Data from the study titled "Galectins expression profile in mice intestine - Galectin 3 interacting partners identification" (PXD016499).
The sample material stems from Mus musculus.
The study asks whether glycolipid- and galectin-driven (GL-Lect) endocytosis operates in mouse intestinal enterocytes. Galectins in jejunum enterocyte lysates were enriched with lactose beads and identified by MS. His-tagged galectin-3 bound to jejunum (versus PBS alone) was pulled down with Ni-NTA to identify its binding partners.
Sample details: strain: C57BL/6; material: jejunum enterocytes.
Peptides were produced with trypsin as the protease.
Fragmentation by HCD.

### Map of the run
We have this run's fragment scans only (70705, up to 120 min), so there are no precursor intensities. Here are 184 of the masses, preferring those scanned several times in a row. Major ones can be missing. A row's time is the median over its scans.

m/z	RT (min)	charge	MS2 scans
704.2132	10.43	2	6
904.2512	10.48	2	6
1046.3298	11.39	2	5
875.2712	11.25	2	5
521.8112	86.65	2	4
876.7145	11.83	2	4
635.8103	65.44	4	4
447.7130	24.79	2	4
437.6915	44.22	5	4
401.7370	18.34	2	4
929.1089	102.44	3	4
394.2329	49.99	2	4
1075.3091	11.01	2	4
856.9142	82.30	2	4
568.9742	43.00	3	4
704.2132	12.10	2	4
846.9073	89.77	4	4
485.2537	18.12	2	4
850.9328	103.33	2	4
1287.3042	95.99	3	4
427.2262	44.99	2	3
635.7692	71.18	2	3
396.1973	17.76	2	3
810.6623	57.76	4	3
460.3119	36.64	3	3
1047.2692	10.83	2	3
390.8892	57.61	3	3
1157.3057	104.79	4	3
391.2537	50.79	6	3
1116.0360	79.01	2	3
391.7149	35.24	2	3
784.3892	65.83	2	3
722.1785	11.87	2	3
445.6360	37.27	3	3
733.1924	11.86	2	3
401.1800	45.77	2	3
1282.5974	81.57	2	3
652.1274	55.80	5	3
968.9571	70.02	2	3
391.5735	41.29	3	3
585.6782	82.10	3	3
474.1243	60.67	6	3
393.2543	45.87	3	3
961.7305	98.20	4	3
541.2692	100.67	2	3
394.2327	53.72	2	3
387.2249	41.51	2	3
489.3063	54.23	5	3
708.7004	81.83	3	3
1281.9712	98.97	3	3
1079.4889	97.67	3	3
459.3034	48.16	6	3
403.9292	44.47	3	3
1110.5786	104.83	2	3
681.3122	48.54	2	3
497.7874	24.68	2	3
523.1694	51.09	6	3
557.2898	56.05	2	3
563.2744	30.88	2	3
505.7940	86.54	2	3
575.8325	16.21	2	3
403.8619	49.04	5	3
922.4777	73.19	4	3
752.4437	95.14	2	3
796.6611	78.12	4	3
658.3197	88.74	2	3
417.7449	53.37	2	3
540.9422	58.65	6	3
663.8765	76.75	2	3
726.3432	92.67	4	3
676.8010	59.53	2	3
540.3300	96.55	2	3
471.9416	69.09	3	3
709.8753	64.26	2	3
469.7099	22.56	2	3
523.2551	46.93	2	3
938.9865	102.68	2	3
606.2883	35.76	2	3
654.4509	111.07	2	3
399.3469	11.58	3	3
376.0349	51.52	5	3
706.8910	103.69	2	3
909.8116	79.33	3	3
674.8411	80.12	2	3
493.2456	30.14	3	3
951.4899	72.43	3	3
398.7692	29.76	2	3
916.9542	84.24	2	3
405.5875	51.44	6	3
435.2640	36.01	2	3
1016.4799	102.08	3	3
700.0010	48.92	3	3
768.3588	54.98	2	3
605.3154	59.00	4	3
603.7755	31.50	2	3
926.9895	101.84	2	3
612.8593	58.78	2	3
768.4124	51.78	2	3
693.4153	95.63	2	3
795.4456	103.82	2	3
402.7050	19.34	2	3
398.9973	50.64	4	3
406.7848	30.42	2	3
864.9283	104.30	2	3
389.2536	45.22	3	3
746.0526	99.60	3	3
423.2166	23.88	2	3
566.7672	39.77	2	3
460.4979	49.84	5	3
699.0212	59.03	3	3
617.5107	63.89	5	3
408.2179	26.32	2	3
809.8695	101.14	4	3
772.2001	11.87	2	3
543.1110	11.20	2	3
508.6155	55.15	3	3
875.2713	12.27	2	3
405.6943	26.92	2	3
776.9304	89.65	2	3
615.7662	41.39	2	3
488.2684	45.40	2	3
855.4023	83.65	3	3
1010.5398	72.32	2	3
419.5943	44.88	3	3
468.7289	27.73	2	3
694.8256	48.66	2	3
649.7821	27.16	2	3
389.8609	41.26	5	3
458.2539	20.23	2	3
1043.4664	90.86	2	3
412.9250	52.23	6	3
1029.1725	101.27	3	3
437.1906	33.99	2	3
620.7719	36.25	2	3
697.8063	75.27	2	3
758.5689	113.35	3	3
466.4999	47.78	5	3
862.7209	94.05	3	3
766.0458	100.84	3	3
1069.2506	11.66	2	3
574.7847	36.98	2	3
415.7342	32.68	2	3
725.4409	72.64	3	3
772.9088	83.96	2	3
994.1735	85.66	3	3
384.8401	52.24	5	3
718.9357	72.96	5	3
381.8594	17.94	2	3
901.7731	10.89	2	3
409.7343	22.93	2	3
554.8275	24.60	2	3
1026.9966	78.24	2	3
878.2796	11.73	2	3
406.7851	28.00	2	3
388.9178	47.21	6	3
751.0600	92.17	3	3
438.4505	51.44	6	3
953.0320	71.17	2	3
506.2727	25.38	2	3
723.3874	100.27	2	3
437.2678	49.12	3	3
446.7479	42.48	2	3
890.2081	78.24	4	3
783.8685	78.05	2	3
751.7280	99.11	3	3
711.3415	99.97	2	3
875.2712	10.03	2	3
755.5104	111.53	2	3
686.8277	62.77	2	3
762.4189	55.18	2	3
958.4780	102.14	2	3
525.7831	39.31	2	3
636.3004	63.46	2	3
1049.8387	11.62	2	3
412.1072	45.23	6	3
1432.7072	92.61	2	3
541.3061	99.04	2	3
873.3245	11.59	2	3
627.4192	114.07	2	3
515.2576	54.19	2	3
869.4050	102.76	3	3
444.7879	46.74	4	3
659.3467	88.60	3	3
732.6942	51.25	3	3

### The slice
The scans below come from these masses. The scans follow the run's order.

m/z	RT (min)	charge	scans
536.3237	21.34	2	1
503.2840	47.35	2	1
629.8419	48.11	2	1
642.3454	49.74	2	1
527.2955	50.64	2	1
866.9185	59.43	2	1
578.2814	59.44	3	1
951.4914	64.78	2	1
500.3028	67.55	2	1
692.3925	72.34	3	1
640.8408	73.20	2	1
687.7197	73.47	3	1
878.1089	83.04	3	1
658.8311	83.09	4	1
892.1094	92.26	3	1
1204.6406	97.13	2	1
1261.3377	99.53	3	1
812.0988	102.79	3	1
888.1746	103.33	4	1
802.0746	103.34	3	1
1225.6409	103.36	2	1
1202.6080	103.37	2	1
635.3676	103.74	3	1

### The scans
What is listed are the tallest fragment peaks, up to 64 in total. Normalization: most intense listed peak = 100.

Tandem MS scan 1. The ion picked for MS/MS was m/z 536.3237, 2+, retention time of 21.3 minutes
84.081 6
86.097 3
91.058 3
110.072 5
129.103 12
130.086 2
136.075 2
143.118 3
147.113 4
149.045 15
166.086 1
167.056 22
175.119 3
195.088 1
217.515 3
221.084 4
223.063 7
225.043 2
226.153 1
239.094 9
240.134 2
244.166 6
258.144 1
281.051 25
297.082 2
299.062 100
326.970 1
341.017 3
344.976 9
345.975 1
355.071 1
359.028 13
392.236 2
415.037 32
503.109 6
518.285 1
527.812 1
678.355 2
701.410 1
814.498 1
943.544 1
Candidates, best first:
1. KELSELKPK (confidence 90%)
Annotation: 84.081: immonium K-NH3, 86.097: immonium L/I, 129.103: y1-H2O, 130.086: y1-NH3, 147.113: y1, 226.153: y2-H2O, 240.134: b2-H2O, 244.166: y2, 258.144: b2, 527.812: p-NH3^2, 701.410: y6, 814.498: y7, 943.544: y8

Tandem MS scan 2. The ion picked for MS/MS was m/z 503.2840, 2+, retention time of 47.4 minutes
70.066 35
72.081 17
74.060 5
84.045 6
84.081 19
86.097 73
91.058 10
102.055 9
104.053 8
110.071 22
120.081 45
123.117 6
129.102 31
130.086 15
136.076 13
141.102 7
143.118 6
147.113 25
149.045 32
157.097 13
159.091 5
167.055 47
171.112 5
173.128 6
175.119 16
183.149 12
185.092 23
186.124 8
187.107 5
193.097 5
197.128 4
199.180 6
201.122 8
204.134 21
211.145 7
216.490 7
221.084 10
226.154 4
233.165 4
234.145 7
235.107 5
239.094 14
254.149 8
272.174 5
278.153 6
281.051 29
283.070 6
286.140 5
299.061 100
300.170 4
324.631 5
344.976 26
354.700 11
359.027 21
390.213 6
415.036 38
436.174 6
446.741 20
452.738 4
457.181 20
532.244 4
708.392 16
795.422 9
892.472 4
Candidates, best first:
1. IPSPYTLSK (confidence 99%)
Annotation: 70.066: immonium P, 74.060: immonium T, 84.081: immonium K-NH3, 86.097: immonium L/I, 129.102: y1-H2O, 130.086: y1-NH3, 136.076: immonium Y, 147.113: y1, 183.149: a2, 211.145: b2, 234.145: y2, 354.700: y6^2, 446.741: y8^2, 708.392: y6, 795.422: y7, 892.472: y8

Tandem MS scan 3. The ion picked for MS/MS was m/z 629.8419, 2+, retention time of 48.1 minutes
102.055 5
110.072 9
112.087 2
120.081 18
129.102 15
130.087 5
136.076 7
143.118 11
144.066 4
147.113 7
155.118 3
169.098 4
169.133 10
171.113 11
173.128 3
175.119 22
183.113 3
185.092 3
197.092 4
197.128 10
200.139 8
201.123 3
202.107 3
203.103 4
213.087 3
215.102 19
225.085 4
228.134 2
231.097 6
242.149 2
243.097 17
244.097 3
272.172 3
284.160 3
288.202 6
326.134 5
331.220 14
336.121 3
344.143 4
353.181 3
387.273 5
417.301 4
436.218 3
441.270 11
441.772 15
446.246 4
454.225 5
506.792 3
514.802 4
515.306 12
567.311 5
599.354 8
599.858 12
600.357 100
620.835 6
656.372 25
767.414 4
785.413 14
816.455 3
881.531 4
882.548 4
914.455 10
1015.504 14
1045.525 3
Candidates, best first:
1. (+26)-VASSTLLDDRR (confidence 85%)
Annotation: 112.087: immonium R-NH3, 169.133: a2, 175.119: y1, 197.128: b2, 284.160: b3, 331.220: y2, 353.181: b4-H2O, 446.246: y3, 454.225: b5-H2O, 567.311: b6-H2O, 620.835: p-H2O^2, 1045.525: y9-NH3

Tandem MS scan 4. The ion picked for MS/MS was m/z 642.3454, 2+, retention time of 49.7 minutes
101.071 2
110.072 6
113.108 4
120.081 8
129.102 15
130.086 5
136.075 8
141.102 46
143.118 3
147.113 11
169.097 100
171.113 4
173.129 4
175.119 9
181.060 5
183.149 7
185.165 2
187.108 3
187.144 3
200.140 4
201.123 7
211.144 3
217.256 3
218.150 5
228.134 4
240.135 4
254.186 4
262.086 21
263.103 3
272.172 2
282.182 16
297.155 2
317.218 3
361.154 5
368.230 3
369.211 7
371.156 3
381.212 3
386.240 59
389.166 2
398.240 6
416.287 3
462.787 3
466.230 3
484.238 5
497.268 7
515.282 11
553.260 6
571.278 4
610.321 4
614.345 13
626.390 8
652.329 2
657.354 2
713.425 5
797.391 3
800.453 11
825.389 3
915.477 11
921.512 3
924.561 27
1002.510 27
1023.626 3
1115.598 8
Candidates, best first:
1. (+26)-AAISDSVVEPAAK (confidence 90%)
Annotation: 129.102: y1-H2O, 130.086: y1-NH3, 141.102: a2, 147.113: y1, 169.097: b2, 187.108: int SV, 200.140: y2-H2O, 201.123: y2-NH3, 218.150: y2, 240.135: int PAA, 254.186: a3, 282.182: b3, 368.230: y4-H2O, 369.211: b4, 386.240: y4, 389.166: int SDSV, 466.230: b5-H2O, 484.238: b5, 497.268: y5-H2O, 515.282: y5, 553.260: b6-H2O, 571.278: b6, 614.345: y6, 652.329: b7-H2O, 713.425: y7, 800.453: y8, 915.477: y9, 1002.510: y10, 1115.598: y11

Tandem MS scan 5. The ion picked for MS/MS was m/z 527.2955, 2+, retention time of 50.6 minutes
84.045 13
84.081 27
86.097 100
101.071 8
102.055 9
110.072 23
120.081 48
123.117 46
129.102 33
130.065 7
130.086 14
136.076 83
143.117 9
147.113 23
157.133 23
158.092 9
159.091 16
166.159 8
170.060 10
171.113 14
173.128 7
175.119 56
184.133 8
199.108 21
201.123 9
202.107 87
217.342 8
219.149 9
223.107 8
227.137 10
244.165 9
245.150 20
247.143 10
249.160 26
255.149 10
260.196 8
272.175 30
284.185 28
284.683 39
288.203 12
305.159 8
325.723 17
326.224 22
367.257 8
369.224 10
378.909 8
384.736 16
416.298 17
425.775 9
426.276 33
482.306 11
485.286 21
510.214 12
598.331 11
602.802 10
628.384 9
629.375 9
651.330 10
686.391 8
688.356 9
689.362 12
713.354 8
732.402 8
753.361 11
Candidates, best first:
1. AIRDYLFR (confidence 95%)
Annotation: 86.097: immonium L/I, 120.081: immonium F, 136.076: immonium Y, 157.133: a2, 158.092: y1-NH3, 175.119: y1, 305.159: y2-NH3, 598.331: y4, 713.354: y5, 732.402: b6

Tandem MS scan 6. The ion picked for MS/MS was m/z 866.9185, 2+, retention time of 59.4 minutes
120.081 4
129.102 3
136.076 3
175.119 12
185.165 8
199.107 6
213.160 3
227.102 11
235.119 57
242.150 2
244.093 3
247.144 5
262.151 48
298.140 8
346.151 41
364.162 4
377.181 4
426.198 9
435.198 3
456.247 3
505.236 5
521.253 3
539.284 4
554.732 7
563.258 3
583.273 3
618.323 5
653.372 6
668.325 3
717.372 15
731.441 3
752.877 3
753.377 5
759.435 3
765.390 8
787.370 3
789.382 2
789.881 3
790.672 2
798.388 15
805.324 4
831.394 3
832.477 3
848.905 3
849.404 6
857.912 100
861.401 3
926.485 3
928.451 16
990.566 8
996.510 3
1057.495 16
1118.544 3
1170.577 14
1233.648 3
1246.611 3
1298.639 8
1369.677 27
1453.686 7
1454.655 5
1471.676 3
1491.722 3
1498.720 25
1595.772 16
Candidates, best first:
1. HPEAQLEYFIQDSR (confidence 99%)
Annotation: 120.081: immonium F, 136.076: immonium Y, 175.119: y1, 199.107: int PE-CO, 227.102: int PE, 235.119: b2, 242.150: int QL, 244.093: int QD, 262.151: y2, 298.140: int PEA, 346.151: b3-H2O, 364.162: b3, 377.181: y3, 426.198: int PEAQ, 435.198: b4, 505.236: y4, 539.284: int PEAQL, 563.258: b5, 618.323: y5, 668.325: int PEAQLE, 765.390: y6, 787.370: b7-H2O, 789.382: y13-H2O^2, 789.881: y13-NH3^2, 798.388: y13^2, 857.912: p-H2O^2, 928.451: y7, 1057.495: y8, 1170.577: y9, 1298.639: y10, 1369.677: y11, 1453.686: b12-H2O, 1454.655: b12-NH3, 1471.676: b12, 1498.720: y12, 1595.772: y13

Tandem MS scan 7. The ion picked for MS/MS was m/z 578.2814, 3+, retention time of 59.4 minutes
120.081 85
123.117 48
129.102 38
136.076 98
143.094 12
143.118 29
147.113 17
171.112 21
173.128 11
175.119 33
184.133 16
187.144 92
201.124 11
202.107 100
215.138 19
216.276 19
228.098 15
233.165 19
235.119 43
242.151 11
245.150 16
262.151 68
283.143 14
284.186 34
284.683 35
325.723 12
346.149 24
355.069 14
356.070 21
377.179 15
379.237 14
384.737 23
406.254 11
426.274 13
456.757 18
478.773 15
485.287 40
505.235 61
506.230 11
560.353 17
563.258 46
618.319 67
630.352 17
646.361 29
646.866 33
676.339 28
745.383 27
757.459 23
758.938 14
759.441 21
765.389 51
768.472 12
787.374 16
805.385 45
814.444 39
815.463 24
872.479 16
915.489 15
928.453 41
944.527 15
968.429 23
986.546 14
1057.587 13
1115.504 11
The same neutral mass as scan 6, in a different charge state and at about the same time. The peaks in common include scan 6's b5, y1, y2, y3, y4, y5, y6 and y7.
Candidates, best first:
1. HPEAQLEYFIQDSR (confidence 99%)
Annotation: 120.081: immonium F, 136.076: immonium Y, 175.119: y1, 235.119: b2, 242.151: int QL, 262.151: y2, 346.149: b3-H2O, 377.179: y3, 505.235: y4, 563.258: b5, 618.319: y5, 676.339: b6, 765.389: y6, 787.374: b7-H2O, 805.385: b7, 928.453: y7, 1115.504: b9

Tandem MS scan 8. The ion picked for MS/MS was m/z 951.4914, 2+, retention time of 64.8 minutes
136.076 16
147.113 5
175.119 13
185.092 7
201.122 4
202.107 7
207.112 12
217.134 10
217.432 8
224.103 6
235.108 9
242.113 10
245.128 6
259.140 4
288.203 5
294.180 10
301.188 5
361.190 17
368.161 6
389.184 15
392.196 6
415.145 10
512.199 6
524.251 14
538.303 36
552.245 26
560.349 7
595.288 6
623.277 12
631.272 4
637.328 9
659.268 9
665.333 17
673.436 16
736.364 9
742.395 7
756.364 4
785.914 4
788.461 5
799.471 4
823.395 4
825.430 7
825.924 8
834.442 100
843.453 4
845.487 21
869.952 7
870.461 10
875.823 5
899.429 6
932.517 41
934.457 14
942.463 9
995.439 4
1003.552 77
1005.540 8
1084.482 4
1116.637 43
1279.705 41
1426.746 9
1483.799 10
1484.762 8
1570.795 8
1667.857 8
Candidates, best first:
1. YAPSGFYIASGDISGKLR (confidence 99%)
Annotation: 136.076: immonium Y, 175.119: y1, 185.092: int PS, 201.122: int IS, 207.112: a2, 224.103: int PSG-H2O, 235.108: b2, 242.113: int PSG, 288.203: y2, 368.161: int GFY, 389.184: int PSGF, 552.245: int PSGFY, 560.349: y5, 595.288: a6, 623.277: b6, 665.333: int PSGFYI, 673.436: y6, 742.395: y14^2, 785.914: y15^2, 788.461: y7, 825.430: y16-H2O^2, 825.924: y16-NH3^2, 834.442: y16^2, 845.487: y8, 869.952: y17^2, 870.461: y17^2 13C, 899.429: b8, 932.517: y9, 1003.552: y10, 1116.637: y11, 1279.705: y12, 1426.746: y13, 1483.799: y14, 1667.857: y16

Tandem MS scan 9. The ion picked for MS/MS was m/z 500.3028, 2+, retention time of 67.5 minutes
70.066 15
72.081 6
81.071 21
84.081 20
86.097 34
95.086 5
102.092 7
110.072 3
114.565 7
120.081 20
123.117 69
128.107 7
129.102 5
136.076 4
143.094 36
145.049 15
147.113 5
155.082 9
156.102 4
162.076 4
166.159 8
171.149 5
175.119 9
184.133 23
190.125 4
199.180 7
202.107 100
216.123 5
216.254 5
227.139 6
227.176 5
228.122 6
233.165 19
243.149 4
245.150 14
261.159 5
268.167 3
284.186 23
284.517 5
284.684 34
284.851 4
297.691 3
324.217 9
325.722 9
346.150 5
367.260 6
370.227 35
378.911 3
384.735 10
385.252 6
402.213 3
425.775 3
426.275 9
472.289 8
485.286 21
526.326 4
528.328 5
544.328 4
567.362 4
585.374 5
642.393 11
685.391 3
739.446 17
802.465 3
Candidates, best first:
1. IFPGLSPLR (confidence 99%)
Annotation: 70.066: immonium P, 86.097: immonium L/I, 120.081: immonium F, 175.119: y1, 233.165: a2, 243.149: b2-H2O, 261.159: b2, 268.167: int PGL, 284.186: y5-H2O^2, 370.227: y7^2, 385.252: y3, 472.289: y4, 567.362: y5-H2O, 585.374: y5, 642.393: y6, 739.446: y7

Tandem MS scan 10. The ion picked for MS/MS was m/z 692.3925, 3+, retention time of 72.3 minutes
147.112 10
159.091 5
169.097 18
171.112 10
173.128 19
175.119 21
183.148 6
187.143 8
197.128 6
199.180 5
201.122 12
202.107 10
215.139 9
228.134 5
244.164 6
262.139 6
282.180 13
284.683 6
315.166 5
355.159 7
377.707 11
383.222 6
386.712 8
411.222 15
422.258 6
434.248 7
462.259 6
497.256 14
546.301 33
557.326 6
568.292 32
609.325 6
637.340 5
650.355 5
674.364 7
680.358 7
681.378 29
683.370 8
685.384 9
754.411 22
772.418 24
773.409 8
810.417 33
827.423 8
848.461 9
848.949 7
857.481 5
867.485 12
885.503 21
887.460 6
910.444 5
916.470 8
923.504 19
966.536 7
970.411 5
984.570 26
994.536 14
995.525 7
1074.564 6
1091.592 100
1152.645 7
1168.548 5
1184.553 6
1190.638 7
Candidates, best first:
1. (ac)-KISSVQSIVPALEIANAHR (confidence 90%)
Annotation: 169.097: int PA, 171.112: b1, 173.128: int IS-CO, 175.119: y1, 197.128: int VP, 201.122: int IS, 228.134: int VQ, 282.180: int PAL, 315.166: int SVQ, 377.707: b7-H2O^2, 386.712: b7^2, 411.222: int PALE, 434.248: b8-H2O^2, 462.259: y8^2, 497.256: y4, 546.301: y10^2, 557.326: b5, 568.292: y5, 681.378: y6, 685.384: b6, 754.411: b7-H2O, 772.418: b7, 810.417: y7, 867.485: b8-H2O, 885.503: b8, 923.504: y8, 984.570: b9, 994.536: y9, 1074.564: y10-NH3, 1091.592: y10

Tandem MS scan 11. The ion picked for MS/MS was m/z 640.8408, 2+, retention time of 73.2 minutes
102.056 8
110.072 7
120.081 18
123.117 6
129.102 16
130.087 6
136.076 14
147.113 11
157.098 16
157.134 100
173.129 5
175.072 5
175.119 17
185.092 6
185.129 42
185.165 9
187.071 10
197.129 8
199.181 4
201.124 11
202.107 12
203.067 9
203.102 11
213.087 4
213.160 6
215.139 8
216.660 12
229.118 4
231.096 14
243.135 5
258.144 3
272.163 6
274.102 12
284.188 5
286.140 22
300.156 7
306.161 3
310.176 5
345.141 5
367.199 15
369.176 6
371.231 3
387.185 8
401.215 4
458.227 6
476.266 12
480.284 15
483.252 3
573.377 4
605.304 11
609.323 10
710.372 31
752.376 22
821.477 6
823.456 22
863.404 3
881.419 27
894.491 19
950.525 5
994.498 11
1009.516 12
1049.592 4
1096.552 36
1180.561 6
Candidates, best first:
1. ALSDALTELGYK (confidence 99%)
Annotation: 102.056: immonium E, 129.102: y1-H2O, 130.087: y1-NH3, 136.076: immonium Y, 147.113: y1, 157.134: a2, 173.129: int LS-CO, 175.072: int SD-CO, 185.129: b2, 187.071: int DA, 197.129: int LT-H2O, 201.124: int LS, 203.067: int SD, 203.102: int TE-CO, 213.087: int TE-H2O, 215.139: int LT, 231.096: int TE, 243.135: int EL, 272.163: b3, 274.102: int SDA, 300.156: int DAL, 310.176: y2, 367.199: y3, 369.176: b4-H2O, 387.185: b4, 458.227: b5, 480.284: y4, 609.323: y5, 710.372: y6, 823.456: y7, 894.491: y8, 1009.516: y9, 1096.552: y10
Likely interfering peptide: VGEIEFEGLMR (2+, m/z 640.32): 157.098: b2, 175.119: y1, 286.140: b3, 306.161: y2, 476.266: y4, 605.304: y5, 752.376: y6, 881.419: y7, 994.498: y8, 1180.561: y10

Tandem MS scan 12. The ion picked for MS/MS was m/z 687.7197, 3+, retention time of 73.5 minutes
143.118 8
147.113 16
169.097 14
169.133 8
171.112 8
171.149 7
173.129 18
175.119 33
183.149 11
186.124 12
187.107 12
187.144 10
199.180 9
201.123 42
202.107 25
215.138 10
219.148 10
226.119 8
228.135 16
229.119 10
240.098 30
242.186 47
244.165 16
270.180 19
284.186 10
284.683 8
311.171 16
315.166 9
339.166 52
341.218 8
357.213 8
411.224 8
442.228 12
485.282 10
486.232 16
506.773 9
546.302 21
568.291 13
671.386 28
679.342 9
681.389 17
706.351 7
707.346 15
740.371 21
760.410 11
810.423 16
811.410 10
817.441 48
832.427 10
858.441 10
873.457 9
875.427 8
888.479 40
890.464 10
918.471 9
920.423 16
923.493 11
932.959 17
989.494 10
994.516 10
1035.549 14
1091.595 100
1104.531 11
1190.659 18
Compared with scan 10, the neutral mass is about 14.02 Da lighter. Shared peaks include scan 10's y1, y5, y6, y7, y8, y10 and y10^2.
Candidates, best first:
1. K(fo)ISSVQSIVPALEIANAHR (confidence 90%)
Annotation: 175.119: y1, 242.186: a2, 270.180: b2, 315.166: int SVQ, 357.213: b3, 411.224: int PALE, 546.302: y10^2, 568.291: y5, 681.389: y6, 810.423: y7, 923.493: y8, 1091.595: y10, 1190.659: y11

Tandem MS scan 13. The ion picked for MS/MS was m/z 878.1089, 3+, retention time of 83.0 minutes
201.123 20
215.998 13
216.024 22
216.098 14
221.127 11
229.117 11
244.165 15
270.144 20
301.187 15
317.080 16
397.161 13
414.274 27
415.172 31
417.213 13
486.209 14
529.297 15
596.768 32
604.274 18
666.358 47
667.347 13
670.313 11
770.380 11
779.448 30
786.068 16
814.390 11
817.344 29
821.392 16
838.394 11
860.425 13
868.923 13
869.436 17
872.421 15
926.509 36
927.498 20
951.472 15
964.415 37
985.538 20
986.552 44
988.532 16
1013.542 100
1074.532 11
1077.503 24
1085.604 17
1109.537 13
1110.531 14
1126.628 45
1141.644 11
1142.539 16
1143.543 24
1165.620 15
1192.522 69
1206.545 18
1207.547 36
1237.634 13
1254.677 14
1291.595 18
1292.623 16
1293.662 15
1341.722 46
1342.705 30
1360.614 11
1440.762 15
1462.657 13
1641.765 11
Candidates, best first:
1. NYHATTEFLDVSQLSFIHDLGPK (confidence 99%)
Annotation: 201.123: int LS, 216.098: int SQ, 229.117: int LD, 244.165: y2, 301.187: y3, 397.161: b3-H2O, 414.274: y4, 415.172: b3, 486.209: b4, 529.297: y5, 596.768: b10^2, 666.358: y6, 779.448: y7, 817.344: b7, 872.421: p-NH3^3, 926.509: y8, 964.415: b8, 1013.542: y9, 1077.503: b9, 1126.628: y10, 1192.522: b10, 1254.677: y11, 1291.595: b11, 1341.722: y12, 1360.614: b12-H2O

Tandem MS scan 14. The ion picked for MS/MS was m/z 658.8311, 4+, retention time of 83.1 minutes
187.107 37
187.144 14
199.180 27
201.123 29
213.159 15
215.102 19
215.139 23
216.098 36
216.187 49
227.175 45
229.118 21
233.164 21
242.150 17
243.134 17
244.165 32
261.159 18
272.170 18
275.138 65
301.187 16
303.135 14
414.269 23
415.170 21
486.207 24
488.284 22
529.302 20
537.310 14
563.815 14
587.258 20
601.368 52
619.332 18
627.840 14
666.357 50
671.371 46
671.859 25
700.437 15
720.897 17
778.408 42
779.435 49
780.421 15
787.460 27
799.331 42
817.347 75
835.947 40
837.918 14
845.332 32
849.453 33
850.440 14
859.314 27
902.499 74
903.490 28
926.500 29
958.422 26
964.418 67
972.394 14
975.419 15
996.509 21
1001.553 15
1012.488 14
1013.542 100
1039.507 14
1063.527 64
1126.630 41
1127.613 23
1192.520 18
Same neutral mass as scan 13, in a different charge state and at about the same time. Recurring here: that scan's y3, y4, y5, y6, y7, y8, y9 and y10.
Candidates, best first:
1. NYHATTEFLDVSQLSFIHDLGPK (confidence 99%)
Annotation: 187.107: int VS, 201.123: int LS, 215.102: int DV, 216.098: int SQ, 229.118: int LD, 233.164: int FL-CO, 242.150: int QL, 244.165: y2, 261.159: int FL, 301.187: y3, 414.269: y4, 415.170: b3, 486.207: b4, 529.302: y5, 563.815: y10^2, 587.258: b5, 619.332: y11-NH3^2, 627.840: y11^2, 666.357: y6, 671.371: y12^2, 720.897: y13^2, 778.408: y14^2, 779.435: y7, 799.331: b7-H2O, 817.347: b7, 926.500: y8, 964.418: b8, 996.509: y9-NH3, 1013.542: y9, 1126.630: y10, 1192.520: b10

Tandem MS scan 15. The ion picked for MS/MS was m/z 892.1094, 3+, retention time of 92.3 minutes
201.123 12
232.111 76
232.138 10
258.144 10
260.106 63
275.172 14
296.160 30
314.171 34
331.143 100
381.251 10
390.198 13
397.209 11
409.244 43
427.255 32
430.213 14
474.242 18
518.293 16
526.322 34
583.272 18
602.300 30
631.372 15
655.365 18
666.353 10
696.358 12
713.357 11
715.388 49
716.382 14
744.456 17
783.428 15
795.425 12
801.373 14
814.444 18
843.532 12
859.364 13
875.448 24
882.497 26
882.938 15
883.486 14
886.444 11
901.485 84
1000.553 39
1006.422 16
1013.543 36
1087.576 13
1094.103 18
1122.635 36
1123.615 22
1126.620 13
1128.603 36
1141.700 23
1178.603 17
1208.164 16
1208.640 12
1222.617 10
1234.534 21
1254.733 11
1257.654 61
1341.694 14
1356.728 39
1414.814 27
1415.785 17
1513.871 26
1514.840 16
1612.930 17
Candidates, best first: none found

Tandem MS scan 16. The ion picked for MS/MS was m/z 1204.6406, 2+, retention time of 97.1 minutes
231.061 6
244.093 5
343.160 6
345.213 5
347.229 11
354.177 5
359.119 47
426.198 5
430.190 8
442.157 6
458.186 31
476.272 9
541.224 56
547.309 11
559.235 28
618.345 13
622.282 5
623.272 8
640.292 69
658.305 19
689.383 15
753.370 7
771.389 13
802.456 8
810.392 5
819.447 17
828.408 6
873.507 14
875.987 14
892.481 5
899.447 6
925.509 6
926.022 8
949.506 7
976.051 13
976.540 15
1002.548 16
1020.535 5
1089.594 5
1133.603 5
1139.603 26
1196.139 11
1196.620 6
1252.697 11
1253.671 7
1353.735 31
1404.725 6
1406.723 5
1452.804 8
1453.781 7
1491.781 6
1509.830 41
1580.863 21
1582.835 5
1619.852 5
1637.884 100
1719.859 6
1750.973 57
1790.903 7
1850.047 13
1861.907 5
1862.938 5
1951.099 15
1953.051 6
Candidates, best first:
1. DDQVTVIGAGVTLHEALAAAESLK (confidence 99%)
Annotation: 231.061: b2, 244.093: int DQ, 343.160: int DQV, 347.229: y3, 359.119: b3, 430.190: a4, 458.186: b4, 476.272: y4, 541.224: b5-H2O, 547.309: y5, 559.235: b5, 618.345: y6, 640.292: b6-H2O, 658.305: b6, 689.383: y7, 753.370: b7-H2O, 771.389: b7, 810.392: b8-H2O, 819.447: y17^2, 828.408: b8, 873.507: y9, 875.987: y18^2, 899.447: b9, 976.051: y20^2, 1002.548: y10, 1139.603: y11, 1252.697: y12, 1353.735: y13, 1406.723: b14, 1452.804: y14, 1509.830: y15, 1580.863: y16, 1637.884: y17, 1750.973: y18, 1850.047: y19, 1951.099: y20

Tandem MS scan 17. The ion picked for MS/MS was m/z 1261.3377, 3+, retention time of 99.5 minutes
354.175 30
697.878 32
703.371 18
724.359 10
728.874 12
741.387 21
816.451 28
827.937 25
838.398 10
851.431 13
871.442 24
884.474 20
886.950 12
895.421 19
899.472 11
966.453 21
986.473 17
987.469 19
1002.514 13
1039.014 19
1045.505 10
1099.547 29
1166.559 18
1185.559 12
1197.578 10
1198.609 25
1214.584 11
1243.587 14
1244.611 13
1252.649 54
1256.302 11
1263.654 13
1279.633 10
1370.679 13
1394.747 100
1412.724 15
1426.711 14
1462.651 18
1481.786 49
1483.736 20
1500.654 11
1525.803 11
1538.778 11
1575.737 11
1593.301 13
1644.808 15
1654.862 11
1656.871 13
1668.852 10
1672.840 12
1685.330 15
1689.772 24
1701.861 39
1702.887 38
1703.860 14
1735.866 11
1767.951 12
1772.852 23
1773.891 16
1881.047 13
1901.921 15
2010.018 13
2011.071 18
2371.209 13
Candidates, best first:
1. VLVTGGAGYIGSHTVLELLEAGYSPVVIDNFHNAIR (confidence 90%)
Annotation: 697.878: y12^2, 741.387: y13^2, 827.937: b17^2, 851.431: y15^2, 871.442: y7, 884.474: b18^2, 886.950: y16^2, 986.473: y8, 987.469: y8 13C, 1099.547: y9, 1198.609: y10, 1394.747: y12, 1412.724: b15, 1481.786: y13, 1525.803: b16, 1644.808: y14, 1654.862: b17, 1656.871: y31^2, 1685.330: y32^2, 1701.861: y15, 1703.860: b33-NH3^2, 1735.866: y33^2, 1767.951: b18, 1881.047: b19, 1901.921: y17

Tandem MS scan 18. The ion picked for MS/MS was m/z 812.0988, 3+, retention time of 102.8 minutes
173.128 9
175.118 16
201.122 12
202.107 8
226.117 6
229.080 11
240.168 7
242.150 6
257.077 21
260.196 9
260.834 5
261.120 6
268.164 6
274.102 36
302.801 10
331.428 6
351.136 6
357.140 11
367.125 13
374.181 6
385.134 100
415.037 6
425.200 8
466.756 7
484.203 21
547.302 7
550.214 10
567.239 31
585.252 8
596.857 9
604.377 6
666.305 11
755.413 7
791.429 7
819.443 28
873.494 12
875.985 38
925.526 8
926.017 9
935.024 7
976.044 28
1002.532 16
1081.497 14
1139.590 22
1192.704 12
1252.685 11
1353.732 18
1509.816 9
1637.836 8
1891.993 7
Compared with scan 16, this peptide measures about 26.01 Da heavier. Shared peaks include that scan's y10, y11, y12, y13, y15, y17^2, y18^2 and y20^2. Shifted by that mass: scan 16's b2 to 257.077, b3 to 385.134, b4 to 484.203, b5 to 585.252.
Candidates, best first:
1. (+26)-DDQVTVIGAGVTLHEALAAAESLK (confidence 85%)
Annotation: 173.128: int VT-CO, 201.122: int VT, 229.080: a2, 242.150: int IGA, 257.077: b2, 260.196: y2, 357.140: a3, 367.125: b3-H2O, 385.134: b3, 484.203: b4, 547.302: y5, 567.239: b5-H2O, 585.252: b5, 666.305: b6-H2O, 755.413: y15^2, 819.443: y17^2, 873.494: y9, 875.985: y18^2, 925.526: y19^2, 976.044: y20^2, 1002.532: y10, 1139.590: y11, 1252.685: y12, 1353.732: y13, 1509.816: y15

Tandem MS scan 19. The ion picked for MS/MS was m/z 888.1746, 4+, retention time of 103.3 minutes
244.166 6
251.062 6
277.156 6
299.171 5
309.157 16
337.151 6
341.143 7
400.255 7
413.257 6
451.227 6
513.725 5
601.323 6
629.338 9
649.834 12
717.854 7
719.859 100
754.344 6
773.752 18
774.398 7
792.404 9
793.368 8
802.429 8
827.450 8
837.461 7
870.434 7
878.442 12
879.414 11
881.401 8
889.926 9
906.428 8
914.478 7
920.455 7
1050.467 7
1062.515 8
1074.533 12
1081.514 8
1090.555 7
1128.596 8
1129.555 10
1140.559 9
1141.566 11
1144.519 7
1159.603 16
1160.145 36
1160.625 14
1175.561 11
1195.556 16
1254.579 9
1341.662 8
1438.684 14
Candidates, best first: unidentified

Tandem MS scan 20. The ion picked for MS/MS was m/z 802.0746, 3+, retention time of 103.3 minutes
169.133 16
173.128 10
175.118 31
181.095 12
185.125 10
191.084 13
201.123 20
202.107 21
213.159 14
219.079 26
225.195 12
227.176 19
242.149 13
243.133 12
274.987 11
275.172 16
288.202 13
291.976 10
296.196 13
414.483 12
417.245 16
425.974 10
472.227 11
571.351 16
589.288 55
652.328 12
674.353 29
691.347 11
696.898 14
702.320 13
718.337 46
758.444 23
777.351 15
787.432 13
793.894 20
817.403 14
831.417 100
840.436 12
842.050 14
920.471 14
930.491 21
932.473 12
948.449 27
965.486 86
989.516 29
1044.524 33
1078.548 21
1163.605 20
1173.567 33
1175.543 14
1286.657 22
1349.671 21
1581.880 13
Candidates, best first:
1. SMVTAGFEPVVIENVLEGDELR (confidence 99%)
Annotation: 173.128: int VT-CO, 175.118: y1, 191.084: a2, 201.123: int VT, 213.159: int VI, 219.079: b2, 243.133: int IE, 288.202: y2, 296.196: int PVV, 417.245: y3, 472.227: b5-H2O, 589.288: y5, 718.337: y6, 831.417: y7, 920.471: y16-H2O^2, 930.491: y8, 1044.524: y9, 1173.567: y10, 1286.657: y11

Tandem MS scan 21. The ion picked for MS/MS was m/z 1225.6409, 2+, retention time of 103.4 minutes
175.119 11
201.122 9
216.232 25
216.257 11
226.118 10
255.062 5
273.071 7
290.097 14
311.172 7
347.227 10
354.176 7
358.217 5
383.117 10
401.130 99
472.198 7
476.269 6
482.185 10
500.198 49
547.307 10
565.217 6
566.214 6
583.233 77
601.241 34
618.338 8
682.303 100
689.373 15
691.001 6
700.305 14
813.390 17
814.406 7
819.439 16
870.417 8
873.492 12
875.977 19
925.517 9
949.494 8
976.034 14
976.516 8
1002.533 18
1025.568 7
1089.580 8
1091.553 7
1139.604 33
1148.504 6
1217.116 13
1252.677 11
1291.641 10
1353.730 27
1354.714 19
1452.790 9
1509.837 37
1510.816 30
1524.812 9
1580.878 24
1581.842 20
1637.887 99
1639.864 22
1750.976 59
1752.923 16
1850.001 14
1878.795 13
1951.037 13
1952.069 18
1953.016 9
Against scan 16, the neutral mass is about 42.00 Da heavier. Recurring here: scan 16's y14, y15, y16, y17, y17^2, y18, y18^2 and y20^2. Shifted by that mass: that scan's b3 to 401.130, b4 to 500.198, b5 to 601.241, b6 to 700.305, b7 to 813.390.
Candidates, best first:
1. (ac)-DDQVTVIGAGVTLHEALAAAESLK (confidence 90%)
Annotation: 201.122: int VT, 255.062: b2-H2O, 273.071: b2, 347.227: y3, 383.117: b3-H2O, 401.130: b3, 472.198: a4, 476.269: y4, 482.185: b4-H2O, 500.198: b4, 547.307: y5, 583.233: b5-H2O, 601.241: b5, 618.338: y6, 682.303: b6-H2O, 689.373: y7, 700.305: b6, 813.390: b7, 819.439: y17^2, 870.417: b8, 873.492: y9, 875.977: y18^2, 925.517: y19^2, 976.034: y20^2, 1002.533: y10, 1025.568: y21^2, 1139.604: y11, 1217.116: p-NH3^2, 1252.677: y12, 1353.730: y13, 1452.790: y14, 1509.837: y15, 1580.878: y16, 1637.887: y17, 1750.976: y18, 1850.001: y19, 1951.037: y20

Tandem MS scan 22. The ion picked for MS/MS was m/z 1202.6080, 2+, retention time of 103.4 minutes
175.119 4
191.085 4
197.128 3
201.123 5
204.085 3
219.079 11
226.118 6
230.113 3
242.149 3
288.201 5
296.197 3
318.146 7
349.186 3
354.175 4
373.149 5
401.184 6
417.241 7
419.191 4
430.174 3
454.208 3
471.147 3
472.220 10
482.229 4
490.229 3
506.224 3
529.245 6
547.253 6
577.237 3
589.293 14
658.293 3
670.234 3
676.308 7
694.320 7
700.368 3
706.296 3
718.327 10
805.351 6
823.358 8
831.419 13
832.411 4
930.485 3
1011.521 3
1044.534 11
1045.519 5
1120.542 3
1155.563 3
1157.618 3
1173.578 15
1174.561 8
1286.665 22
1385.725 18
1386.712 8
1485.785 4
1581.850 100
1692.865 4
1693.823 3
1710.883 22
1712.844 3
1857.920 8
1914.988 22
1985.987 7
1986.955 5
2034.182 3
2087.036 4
The same neutral mass as scan 20, in a different charge state and at about the same time. Recurring here: scan 20's y3, y5, y6, y7, y8, y9, y10 and y11.
Candidates, best first:
1. SMVTAGFEPVVIENVLEGDELR (confidence 99%)
Annotation: 175.119: y1, 191.085: a2, 197.128: int PV, 201.123: int VT, 219.079: b2, 230.113: int TAG, 288.201: y2, 296.197: int PVV, 318.146: b3, 401.184: b4-H2O, 417.241: y3, 419.191: b4, 472.220: b5-H2O, 490.229: b5, 529.245: b6-H2O, 547.253: b6, 589.293: y5, 676.308: b7-H2O, 694.320: b7, 718.327: y6, 805.351: b8-H2O, 823.358: b8, 831.419: y7, 930.485: y8, 1044.534: y9, 1155.563: y10-H2O, 1173.578: y10, 1286.665: y11, 1385.725: y12, 1581.850: y14, 1692.865: y15-H2O, 1710.883: y15, 1914.988: y17, 1985.987: y18, 2087.036: y19

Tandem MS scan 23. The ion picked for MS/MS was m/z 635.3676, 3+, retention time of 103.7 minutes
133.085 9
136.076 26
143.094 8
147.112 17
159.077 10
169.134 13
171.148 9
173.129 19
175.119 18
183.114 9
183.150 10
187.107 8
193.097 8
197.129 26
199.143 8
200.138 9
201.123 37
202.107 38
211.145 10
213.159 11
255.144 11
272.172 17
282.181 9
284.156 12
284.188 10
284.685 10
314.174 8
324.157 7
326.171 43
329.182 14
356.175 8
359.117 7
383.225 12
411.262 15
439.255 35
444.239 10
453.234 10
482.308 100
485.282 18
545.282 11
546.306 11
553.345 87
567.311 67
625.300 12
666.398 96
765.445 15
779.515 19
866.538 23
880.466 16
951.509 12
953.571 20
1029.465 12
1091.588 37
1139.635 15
Candidates, best first:
1. (+26)-LGEIQVVDASSLLAPLPR (confidence 90%)
Annotation: 159.077: int AS, 169.134: a2, 171.148: int VV-CO, 173.129: int SL-CO, 175.119: y1, 183.114: int SL-H2O, 183.150: int PL-CO, 197.129: b2, 199.143: int VV, 201.123: int SL, 211.145: int PL, 255.144: y2-NH3, 272.172: y2, 282.181: int LAP, 326.171: b3, 411.262: a4, 439.255: b4, 482.308: y4, 553.345: y5, 567.311: b5, 765.445: b7, 779.515: y7, 866.538: y8, 880.466: b8, 951.509: b9, 953.571: y9, 1139.635: y11

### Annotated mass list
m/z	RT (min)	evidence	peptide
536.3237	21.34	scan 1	KELSELKPK
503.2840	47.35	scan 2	IPSPYTLSK
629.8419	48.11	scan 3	(+26)-VASSTLLDDRR
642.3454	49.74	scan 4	(+26)-AAISDSVVEPAAK
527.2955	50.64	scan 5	AIRDYLFR
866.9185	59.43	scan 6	HPEAQLEYFIQDSR
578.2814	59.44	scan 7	HPEAQLEYFIQDSR
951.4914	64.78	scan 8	YAPSGFYIASGDISGKLR
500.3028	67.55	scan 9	IFPGLSPLR
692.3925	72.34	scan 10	(ac)-KISSVQSIVPALEIANAHR
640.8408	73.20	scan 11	ALSDALTELGYK
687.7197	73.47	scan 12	K(fo)ISSVQSIVPALEIANAHR
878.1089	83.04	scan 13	NYHATTEFLDVSQLSFIHDLGPK
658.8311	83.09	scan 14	NYHATTEFLDVSQLSFIHDLGPK
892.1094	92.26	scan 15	unknown
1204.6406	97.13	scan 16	DDQVTVIGAGVTLHEALAAAESLK
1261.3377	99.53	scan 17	VLVTGGAGYIGSHTVLELLEAGYSPVVIDNFHNAIR
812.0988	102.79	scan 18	(+26)-DDQVTVIGAGVTLHEALAAAESLK
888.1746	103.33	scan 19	unknown
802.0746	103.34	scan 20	SMVTAGFEPVVIENVLEGDELR
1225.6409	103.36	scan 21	(ac)-DDQVTVIGAGVTLHEALAAAESLK
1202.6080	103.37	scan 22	SMVTAGFEPVVIENVLEGDELR
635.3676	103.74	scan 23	(+26)-LGEIQVVDASSLLAPLPR